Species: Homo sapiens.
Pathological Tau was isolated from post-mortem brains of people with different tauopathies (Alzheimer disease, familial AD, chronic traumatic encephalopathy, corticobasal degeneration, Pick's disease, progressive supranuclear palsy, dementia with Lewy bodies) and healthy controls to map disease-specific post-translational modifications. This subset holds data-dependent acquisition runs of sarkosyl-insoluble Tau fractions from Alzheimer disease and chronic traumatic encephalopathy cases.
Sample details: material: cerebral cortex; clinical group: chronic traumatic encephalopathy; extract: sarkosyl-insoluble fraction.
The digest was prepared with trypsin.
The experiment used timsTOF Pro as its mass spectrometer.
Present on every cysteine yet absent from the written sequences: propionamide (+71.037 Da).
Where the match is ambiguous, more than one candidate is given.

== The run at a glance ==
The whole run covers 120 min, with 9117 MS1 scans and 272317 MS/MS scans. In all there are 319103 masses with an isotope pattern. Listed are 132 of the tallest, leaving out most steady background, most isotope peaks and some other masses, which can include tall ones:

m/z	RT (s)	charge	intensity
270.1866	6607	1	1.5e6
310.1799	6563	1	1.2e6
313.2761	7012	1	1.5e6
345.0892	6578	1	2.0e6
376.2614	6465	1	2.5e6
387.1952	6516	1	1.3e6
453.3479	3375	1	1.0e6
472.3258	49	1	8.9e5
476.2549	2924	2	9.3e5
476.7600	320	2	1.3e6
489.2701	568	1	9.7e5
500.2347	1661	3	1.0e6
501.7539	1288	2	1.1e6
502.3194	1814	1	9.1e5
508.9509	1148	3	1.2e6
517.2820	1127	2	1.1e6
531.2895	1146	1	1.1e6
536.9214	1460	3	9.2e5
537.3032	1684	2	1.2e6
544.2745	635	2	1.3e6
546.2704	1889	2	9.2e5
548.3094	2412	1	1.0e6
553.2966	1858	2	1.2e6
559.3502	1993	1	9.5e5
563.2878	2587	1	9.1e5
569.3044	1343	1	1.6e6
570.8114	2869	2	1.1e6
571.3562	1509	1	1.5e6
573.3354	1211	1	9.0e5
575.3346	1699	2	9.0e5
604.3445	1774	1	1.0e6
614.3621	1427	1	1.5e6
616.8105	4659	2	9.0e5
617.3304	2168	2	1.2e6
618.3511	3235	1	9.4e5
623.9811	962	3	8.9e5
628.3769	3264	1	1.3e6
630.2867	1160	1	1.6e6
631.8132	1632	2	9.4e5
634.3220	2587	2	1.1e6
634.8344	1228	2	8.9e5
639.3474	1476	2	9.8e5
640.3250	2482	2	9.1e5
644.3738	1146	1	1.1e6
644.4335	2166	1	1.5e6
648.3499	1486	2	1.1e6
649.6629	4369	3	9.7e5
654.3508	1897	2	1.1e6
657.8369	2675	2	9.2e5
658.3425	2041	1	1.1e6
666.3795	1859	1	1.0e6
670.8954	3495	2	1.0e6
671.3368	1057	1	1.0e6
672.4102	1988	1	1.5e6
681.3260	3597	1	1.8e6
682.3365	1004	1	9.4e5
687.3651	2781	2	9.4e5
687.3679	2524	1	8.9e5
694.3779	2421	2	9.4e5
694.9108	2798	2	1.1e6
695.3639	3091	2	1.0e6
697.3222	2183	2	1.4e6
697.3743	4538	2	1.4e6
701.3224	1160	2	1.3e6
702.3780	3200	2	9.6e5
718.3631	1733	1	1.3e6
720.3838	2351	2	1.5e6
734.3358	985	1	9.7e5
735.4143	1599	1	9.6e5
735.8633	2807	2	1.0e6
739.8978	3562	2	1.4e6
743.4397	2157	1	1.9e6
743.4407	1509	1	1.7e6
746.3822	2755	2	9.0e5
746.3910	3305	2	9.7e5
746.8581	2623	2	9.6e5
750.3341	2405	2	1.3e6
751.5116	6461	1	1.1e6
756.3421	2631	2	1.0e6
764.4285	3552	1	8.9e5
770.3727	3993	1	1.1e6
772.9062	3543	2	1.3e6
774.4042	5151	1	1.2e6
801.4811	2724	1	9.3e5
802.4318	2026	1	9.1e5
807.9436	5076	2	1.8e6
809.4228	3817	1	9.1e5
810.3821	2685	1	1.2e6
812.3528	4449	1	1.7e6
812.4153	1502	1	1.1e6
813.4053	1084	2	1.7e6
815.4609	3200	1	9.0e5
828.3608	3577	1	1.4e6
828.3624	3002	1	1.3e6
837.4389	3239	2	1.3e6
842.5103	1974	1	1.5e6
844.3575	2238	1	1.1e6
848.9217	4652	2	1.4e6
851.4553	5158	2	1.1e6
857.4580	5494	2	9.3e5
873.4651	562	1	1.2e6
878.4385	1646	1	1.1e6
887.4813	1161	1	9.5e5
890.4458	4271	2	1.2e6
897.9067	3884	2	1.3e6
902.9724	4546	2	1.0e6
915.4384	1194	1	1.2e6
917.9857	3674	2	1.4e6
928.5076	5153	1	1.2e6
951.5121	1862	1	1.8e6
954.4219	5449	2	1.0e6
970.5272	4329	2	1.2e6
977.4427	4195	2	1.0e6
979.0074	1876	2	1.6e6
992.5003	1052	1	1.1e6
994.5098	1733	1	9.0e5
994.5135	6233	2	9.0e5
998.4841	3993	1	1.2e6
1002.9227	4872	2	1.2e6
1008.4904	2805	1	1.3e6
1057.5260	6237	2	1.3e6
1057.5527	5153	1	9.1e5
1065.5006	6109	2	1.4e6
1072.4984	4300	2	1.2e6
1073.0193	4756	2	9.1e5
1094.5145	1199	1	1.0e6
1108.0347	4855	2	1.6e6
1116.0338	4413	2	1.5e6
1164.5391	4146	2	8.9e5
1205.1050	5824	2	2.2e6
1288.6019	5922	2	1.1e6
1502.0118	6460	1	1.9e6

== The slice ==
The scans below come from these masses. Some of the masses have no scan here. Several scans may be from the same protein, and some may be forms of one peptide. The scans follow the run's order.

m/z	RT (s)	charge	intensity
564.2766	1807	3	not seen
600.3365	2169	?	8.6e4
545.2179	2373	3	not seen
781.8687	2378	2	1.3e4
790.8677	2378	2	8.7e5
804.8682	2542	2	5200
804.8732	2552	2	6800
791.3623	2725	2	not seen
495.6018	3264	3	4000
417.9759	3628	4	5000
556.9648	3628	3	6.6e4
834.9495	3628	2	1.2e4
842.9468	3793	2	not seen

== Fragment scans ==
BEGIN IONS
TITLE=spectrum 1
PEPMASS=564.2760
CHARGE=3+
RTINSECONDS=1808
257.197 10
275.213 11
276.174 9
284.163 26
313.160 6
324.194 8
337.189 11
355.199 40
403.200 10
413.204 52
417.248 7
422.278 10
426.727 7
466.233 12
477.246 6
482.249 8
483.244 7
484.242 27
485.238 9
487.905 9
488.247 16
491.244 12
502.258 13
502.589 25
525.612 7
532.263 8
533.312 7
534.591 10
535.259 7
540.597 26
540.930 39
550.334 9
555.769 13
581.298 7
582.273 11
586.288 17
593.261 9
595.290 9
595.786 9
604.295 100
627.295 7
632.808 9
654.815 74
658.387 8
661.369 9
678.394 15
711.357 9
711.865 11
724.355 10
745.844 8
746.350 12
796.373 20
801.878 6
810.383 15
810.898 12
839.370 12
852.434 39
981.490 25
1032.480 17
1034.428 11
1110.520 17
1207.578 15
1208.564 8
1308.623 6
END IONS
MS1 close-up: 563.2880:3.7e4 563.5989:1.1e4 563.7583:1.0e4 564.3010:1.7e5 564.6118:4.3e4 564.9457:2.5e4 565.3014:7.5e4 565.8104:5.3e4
Possible peptides: {"ADT[Dehydrated]LTPEECQQFKK": "about even", "AD[Dehydrated]TLTPEECQQFKK": "less likely"}
Localization is not certain.
Source protein: Septin-7 (SEPTIN7, Q16181)
Peak identities under the best match: 604.295 is y9^2+ | 654.815 is y10^2+ | 413.204 is int DT[Dehydrated]LT | 852.434 is y6 | 540.930 is y13^3+ 13C | 484.242 is b5 | 540.597 is y13^3+ | 981.490 is y7 | 1110.520 is y8 | 1207.578 is y9 | 678.394 is y5 | 810.383 is y13^2+ | 555.769 is y8^2+ | 466.233 is b5-H2O | 839.370 is b8 | 491.244 is y7^2+ | 711.865 is y11^2+ 13C | 422.278 is y3 | 257.197 is y2-H2O | 550.334 is y4 | 595.786 is y9-NH3^2+ | 595.290 is y9-H2O^2+ | 661.369 is y5-NH3 | 711.357 is y11^2+ | 482.249 is y7-H2O^2+ | 533.312 is y4-NH3 | 426.727 is y6^2+ | 581.298 is b6 | 801.878 is y13-NH3^2+ | 1308.623 is y10

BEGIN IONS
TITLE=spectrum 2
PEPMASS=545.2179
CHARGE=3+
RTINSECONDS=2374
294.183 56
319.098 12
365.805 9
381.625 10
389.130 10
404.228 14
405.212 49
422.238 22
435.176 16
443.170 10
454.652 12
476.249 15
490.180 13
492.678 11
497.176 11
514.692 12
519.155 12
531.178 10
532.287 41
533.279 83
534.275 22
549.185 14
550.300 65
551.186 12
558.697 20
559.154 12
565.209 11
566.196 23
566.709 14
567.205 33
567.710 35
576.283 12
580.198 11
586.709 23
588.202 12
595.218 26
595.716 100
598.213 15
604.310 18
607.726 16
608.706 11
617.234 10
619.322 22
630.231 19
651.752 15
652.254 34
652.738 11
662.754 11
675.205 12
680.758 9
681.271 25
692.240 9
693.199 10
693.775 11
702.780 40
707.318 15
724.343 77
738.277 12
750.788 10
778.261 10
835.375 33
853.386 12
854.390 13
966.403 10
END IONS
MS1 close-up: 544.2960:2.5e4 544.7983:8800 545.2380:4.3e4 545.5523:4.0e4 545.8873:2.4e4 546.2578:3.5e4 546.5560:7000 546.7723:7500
Possible peptides: {"ADTLTPEECQQFK with an iron(III) ion in place of three protons (+52.911 Da) (unlocalised)": "highly likely"}
Source protein: Septin-7 (SEPTIN7, Q16181)
Peak identities: 533.279 is y4-NH3 | 724.343 is y5 | 550.300 is y4 | 294.183 is y2 | 405.212 is y3-NH3 | 532.287 is y4-H2O | 835.375 is y6-H2O | 422.238 is y3 | 707.318 is y5-NH3 | 566.709 is y8^2+ | 404.228 is y3-H2O | 854.390 is y6 13C | 853.386 is y6 | 608.706 is y9-NH3^2+ | 617.234 is y9^2+

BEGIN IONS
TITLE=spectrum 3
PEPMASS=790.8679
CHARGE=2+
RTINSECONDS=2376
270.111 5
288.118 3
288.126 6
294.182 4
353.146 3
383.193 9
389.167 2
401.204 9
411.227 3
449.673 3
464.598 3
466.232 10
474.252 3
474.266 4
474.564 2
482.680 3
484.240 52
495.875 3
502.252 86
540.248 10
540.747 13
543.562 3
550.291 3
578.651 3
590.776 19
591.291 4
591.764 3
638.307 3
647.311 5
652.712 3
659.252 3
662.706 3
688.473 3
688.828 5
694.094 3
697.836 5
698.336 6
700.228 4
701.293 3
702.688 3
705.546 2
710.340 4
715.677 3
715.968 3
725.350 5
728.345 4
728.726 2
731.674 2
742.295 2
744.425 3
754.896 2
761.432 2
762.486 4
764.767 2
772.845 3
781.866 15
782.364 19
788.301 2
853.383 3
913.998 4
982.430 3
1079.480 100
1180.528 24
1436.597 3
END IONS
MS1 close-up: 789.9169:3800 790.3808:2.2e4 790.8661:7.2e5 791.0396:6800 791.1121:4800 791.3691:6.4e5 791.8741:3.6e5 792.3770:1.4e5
Relative to scan 2, the neutral mass is about 52.91 Da lighter. The peaks in common include scan 2's y2, y4 and y6. Moved by the same mass, divided by the ion's charge: that scan's y8^2+ to 540.248, y9^2+ to 590.776.
Possible peptides: {"ADTLTPEECQQFK": "almost certain"}
Source protein: Septin-7 (SEPTIN7, Q16181)
Peak identities: 1079.480 is y8 | 502.252 is b5 | 484.240 is b5-H2O | 1180.528 is y9 | 590.776 is y9^2+ | 782.364 is precursor-NH3^2+ | 781.866 is precursor-H2O^2+ | 540.747 is y8^2+ 13C | 540.248 is y8^2+ | 401.204 is b4 | 383.193 is b4-H2O | 698.336 is y11^2+ 13C | 647.311 is y10^2+ | 697.836 is y11^2+ | 688.828 is y11-H2O^2+ | 270.111 is b3-H2O | 710.340 is b7-H2O | 728.345 is b7 | 294.182 is y2 | 550.291 is y4 | 288.118 is b3 | 982.430 is y7 | 638.307 is y10-H2O^2+ | 853.383 is y6

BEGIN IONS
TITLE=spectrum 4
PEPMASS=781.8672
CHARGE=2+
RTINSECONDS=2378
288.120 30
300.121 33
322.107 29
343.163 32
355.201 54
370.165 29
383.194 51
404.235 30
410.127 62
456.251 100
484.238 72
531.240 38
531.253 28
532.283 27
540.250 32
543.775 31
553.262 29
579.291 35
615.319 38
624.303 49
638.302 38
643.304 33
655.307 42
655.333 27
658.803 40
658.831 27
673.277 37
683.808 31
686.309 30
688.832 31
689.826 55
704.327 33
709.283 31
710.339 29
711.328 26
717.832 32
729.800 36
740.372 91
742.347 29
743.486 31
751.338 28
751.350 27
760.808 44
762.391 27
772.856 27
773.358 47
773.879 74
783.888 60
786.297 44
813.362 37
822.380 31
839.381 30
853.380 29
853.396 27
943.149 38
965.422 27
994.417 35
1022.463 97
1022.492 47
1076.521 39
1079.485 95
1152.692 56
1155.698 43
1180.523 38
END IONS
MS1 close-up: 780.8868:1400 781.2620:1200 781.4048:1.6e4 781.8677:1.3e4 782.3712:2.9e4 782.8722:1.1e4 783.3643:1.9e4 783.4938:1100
Possible peptides: {"ADT[Dehydrated]LTPEECQQFK": "less likely", "ADTLT[Dehydrated]PEECQQFK": "less likely"}
Localization is not certain.
Source protein: Septin-7 (SEPTIN7, Q16181), if the peptide is right
Peak identities under the best match: 1079.485 is y8 | 484.238 is b5 | 355.201 is a4 | 383.194 is b4 | 773.358 is precursor-NH3^2+ | 1180.523 is y9 | 531.240 is y8-H2O^2+ | 638.302 is y10-H2O^2+ | 540.250 is y8^2+ | 688.832 is y11^2+ | 839.381 is b8 | 710.339 is b7 | 853.380 is y6 | 772.856 is precursor-H2O^2+

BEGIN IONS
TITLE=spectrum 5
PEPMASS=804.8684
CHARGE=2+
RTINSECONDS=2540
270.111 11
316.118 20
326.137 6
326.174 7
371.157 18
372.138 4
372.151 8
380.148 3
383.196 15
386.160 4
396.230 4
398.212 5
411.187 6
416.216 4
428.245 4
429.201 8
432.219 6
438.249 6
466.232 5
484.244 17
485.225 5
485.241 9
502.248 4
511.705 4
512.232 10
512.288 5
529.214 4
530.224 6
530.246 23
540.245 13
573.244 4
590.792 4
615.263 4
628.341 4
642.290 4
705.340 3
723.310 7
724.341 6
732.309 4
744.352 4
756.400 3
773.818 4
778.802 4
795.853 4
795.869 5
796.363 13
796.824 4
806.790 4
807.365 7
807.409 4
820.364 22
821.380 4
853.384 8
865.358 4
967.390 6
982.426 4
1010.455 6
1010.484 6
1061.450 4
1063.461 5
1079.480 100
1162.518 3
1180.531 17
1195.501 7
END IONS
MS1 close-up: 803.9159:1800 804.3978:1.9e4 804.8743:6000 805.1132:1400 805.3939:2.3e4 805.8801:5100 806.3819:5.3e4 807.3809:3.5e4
Relative to scan 3, the neutral mass is about 28.00 Da heavier. Recurring here: scan 3's y6, y7, y8, y8^2+ and y9. Moved by the same mass: scan 3's b3 to 316.118, b4 to 429.201, b5 to 530.246.
Possible peptides: {"[Formyl]-ADTLTPEECQQFK": "more likely than not", "ADT[Formyl]LTPEECQQFK": "less likely"}
Localization is not certain.
Source protein: Septin-7 (SEPTIN7, Q16181)
Peak identities under the best match: 1079.480 is y8 | 530.246 is b5 | 316.118 is b3 | 1180.531 is y9 | 796.363 is precursor-NH3^2+ | 540.245 is y8^2+ | 512.232 is b5-H2O | 853.384 is y6 | 429.201 is b4 | 411.187 is b4-H2O | 724.341 is y5 | 502.248 is a5 | 982.426 is y7 | 795.853 is precursor-H2O^2+ | 1162.518 is y9-H2O

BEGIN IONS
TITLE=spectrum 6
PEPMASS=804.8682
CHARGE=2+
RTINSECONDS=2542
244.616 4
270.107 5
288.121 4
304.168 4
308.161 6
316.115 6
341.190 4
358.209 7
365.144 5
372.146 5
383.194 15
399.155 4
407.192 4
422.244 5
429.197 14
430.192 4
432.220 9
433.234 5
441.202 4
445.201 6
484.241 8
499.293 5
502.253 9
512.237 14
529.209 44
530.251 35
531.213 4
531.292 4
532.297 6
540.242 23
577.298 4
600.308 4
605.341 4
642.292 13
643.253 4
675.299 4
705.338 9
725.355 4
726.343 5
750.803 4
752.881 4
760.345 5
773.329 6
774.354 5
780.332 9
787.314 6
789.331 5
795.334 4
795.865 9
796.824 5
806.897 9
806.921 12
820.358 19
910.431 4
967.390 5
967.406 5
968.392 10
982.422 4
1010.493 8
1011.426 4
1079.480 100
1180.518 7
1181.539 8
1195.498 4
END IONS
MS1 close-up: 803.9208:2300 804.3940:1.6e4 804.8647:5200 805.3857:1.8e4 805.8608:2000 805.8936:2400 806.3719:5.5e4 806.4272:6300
Possible peptides: {"[Formyl]-ADTLTPEECQQFK": "less likely"}
Source protein: Septin-7 (SEPTIN7, Q16181), if the peptide is right
Peak identities: 1079.480 is y8 | 530.251 is b5 | 540.242 is y8^2+ | 429.197 is b4 | 512.237 is b5-H2O | 502.253 is a5 | 795.865 is precursor-H2O^2+ | 1180.518 is y9 | 316.115 is b3 | 422.244 is y3 | 982.422 is y7 | 288.121 is a3

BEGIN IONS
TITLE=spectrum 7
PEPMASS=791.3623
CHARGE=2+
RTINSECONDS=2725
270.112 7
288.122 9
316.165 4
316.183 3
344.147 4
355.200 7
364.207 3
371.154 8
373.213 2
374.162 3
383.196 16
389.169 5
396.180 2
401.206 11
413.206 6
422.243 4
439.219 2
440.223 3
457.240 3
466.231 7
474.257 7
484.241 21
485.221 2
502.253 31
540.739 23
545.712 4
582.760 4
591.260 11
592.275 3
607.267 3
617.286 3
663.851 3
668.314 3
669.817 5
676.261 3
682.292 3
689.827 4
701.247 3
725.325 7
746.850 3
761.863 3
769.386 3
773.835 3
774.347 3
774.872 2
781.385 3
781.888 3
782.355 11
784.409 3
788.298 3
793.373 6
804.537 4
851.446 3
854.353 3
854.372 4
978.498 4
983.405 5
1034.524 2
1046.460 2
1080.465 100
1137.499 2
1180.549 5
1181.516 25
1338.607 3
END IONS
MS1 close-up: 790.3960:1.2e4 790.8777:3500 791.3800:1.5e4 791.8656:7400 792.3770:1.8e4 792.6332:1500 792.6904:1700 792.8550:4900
Against scan 3, the neutral mass is about 0.99 Da heavier. The peaks in common include scan 3's b3, b4 and b5. Shifted by that mass, divided by the ion's charge: that scan's y6 to 854.372, y7 to 983.405, y8 to 1080.465, y8^2+ to 540.739, y9 to 1181.516.
Possible peptides: {"ADTLTPEECQ[Deamidated]QFK": "highly likely", "ADTLTPEECQQ[Deamidated]FK": "less likely"}
Localization is not certain.
Source protein: Septin-7 (SEPTIN7, Q16181)
Peak identities under the best match: 1080.465 is y8 | 502.253 is b5 | 1181.516 is y9 | 540.739 is y8^2+ | 484.241 is b5-H2O | 383.196 is b4-H2O | 591.260 is y9^2+ | 782.355 is precursor-H2O^2+ | 401.206 is b4 | 288.122 is b3 | 270.112 is b3-H2O | 474.257 is a5 | 725.325 is y5 | 983.405 is y7 | 422.243 is y3 | 854.372 is y6

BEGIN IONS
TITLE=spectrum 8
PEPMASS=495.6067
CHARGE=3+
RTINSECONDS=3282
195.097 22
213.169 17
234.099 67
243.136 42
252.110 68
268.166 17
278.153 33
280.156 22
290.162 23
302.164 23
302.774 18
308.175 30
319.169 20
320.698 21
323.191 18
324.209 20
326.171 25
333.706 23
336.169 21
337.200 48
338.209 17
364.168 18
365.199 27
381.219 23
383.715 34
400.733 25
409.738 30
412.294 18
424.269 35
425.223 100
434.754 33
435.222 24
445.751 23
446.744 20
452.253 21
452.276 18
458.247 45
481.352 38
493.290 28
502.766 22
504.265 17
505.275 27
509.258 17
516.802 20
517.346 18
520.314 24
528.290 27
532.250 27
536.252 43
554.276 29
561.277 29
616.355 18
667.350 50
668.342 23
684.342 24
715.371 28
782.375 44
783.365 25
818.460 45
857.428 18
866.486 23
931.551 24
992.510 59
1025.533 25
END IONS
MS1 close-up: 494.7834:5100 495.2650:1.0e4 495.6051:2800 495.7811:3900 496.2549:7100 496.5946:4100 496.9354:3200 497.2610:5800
Possible peptides: {"GHGLKPLDIEFMK": "almost certain"}
Source protein: Septin-7 (SEPTIN7, Q16181)
Peak identities: 425.223 is y3 | 252.110 is b3 | 234.099 is b3-H2O | 992.510 is y8 | 667.350 is y5 | 337.200 is a4 | 818.460 is b8 | 782.375 is y6 | 536.252 is y4-H2O | 278.153 is y2 | 308.175 is int HGL | 493.290 is b5 | 715.371 is int PLDIEF | 365.199 is b4 | 326.171 is int PLD | 931.551 is b9

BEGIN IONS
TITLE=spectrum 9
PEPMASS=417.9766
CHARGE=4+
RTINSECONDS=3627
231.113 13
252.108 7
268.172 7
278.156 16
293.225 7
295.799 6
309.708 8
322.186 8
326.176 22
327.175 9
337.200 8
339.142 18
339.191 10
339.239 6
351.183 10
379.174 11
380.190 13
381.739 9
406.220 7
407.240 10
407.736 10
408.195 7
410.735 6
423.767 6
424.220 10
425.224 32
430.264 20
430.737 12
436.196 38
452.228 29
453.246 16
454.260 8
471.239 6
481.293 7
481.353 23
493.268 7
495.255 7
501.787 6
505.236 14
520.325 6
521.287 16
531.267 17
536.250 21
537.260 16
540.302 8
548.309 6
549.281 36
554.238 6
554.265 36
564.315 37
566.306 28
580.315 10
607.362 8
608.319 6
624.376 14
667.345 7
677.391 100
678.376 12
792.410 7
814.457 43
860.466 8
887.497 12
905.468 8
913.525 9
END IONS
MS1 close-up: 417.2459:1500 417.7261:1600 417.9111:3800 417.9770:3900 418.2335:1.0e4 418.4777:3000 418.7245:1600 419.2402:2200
Relative to scan 8, this peptide measures about 184.08 Da heavier. Shared peaks include scan 8's y2, y3 and y5. Moved by the same mass: that scan's b3 to 436.196 (b5 here), b4 to 549.281 (b6 here).
Possible peptides: {"PSGHGLKPLDIEFMK": "almost certain"}
Source protein: Septin-7 (SEPTIN7, Q16181)
Peak identities: 436.196 is b5 | 549.281 is b6 | 554.265 is y4 | 425.224 is y3 | 536.250 is y4-H2O | 339.142 is int SGHG | 531.267 is b6-H2O | 278.156 is y2 | 521.287 is a6 | 379.174 is b4 | 339.191 is b7^2+ | 408.195 is y3-NH3 | 667.345 is y5 | 252.108 is int GHG | 339.239 is int LKP

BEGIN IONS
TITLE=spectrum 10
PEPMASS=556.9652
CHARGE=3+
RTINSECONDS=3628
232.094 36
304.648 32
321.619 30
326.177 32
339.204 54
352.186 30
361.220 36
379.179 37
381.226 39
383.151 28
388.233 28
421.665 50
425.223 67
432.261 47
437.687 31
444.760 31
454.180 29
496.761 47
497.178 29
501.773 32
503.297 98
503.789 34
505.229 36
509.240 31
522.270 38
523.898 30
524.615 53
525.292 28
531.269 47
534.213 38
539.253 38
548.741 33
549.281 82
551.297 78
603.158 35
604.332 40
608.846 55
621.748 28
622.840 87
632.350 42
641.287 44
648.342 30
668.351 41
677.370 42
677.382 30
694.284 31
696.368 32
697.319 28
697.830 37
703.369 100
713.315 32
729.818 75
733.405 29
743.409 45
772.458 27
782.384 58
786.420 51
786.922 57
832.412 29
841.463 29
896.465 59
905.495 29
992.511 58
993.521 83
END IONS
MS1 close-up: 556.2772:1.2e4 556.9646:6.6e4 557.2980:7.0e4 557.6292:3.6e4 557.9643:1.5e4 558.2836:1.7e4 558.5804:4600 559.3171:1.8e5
Same neutral mass as scan 9, in a different charge state and at about the same time. Shared peaks include that scan's b4, b6 and y3.
Possible peptides: {"PSGHGLKPLDIEFMK": "almost certain"}
Source protein: Septin-7 (SEPTIN7, Q16181)
Peak identities: 622.840 is b12^2+ | 549.281 is b6 | 551.297 is precursor-NH3^3+ | 425.223 is y3 | 992.511 is y8 | 782.384 is y6 | 786.922 is y14^2+ 13C | 608.846 is y10-NH3^2+ | 524.615 is y14^3+ | 786.420 is y14^2+ | 531.269 is b6-H2O | 496.761 is y8^2+ | 677.370 is b7 | 379.179 is b4 | 505.229 is int DIEF | 501.773 is b10^2+ | 696.368 is b13^2+

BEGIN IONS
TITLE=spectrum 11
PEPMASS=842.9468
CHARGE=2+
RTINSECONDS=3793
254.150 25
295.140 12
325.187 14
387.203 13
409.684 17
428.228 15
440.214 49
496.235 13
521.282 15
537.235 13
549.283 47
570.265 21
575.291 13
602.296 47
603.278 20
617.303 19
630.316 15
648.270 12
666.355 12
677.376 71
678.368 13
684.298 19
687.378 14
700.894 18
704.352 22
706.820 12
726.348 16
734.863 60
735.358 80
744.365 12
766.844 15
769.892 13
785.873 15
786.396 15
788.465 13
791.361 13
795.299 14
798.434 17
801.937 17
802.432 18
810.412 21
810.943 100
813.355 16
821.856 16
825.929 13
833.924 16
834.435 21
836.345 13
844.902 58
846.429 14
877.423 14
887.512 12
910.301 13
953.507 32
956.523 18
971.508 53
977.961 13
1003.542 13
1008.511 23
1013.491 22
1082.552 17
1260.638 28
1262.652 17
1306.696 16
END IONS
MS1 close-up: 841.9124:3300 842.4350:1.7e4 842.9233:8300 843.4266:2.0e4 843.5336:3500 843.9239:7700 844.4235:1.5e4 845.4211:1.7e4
Against scan 10, the neutral mass is about 16.01 Da heavier. Shared peaks include scan 10's b6 and b7. Shifted by that mass: that scan's y8 to 1008.511.
Possible peptides: {"PSGHGLKPLDIEFM[Oxidation]K": "more likely than not"}
Source protein: Septin-7 (SEPTIN7, Q16181), if the peptide is right
Peak identities: 810.943 is precursor-CH4SO^2+ | 677.376 is b7 | 549.283 is b6 | 1008.511 is y8 | 834.435 is precursor-NH3^2+ | 570.265 is y4 | 521.282 is a6 | 769.892 is b14^2+ | 887.512 is b9

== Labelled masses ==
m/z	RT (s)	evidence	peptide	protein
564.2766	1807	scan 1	ADT[Dehydrated]LTPEECQQFKK (site uncertain)	SEPTIN7
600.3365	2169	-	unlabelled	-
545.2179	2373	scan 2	ADTLTPEECQQFK with an iron(III) ion in place of three protons (+52.911 Da); the site is not settled	SEPTIN7
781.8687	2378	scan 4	ADT[Dehydrated]LTPEECQQFK (only a guess)	SEPTIN7, if the peptide is right
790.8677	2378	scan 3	ADTLTPEECQQFK	SEPTIN7
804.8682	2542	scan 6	[Formyl]-ADTLTPEECQQFK (only a guess)	SEPTIN7, if the peptide is right
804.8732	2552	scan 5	[Formyl]-ADTLTPEECQQFK (site uncertain)	SEPTIN7
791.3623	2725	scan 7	ADTLTPEECQ[Deamidated]QFK (site uncertain)	SEPTIN7
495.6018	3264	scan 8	GHGLKPLDIEFMK	SEPTIN7
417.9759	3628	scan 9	PSGHGLKPLDIEFMK	SEPTIN7
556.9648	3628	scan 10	PSGHGLKPLDIEFMK	SEPTIN7
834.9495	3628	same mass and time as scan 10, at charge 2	PSGHGLKPLDIEFMK	SEPTIN7
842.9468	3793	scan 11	PSGHGLKPLDIEFM[Oxidation]K (uncertain)	SEPTIN7, if the peptide is right

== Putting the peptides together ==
- Scans 1, 2, 3, 5, 7, 8, 9 and 10: 4 peptides of Septin-7 (SEPTIN7, Q16181). These scans cover residues 167-181 and 196-209 of its 437 residues. Scans 4, 6 and 11 may belong here too.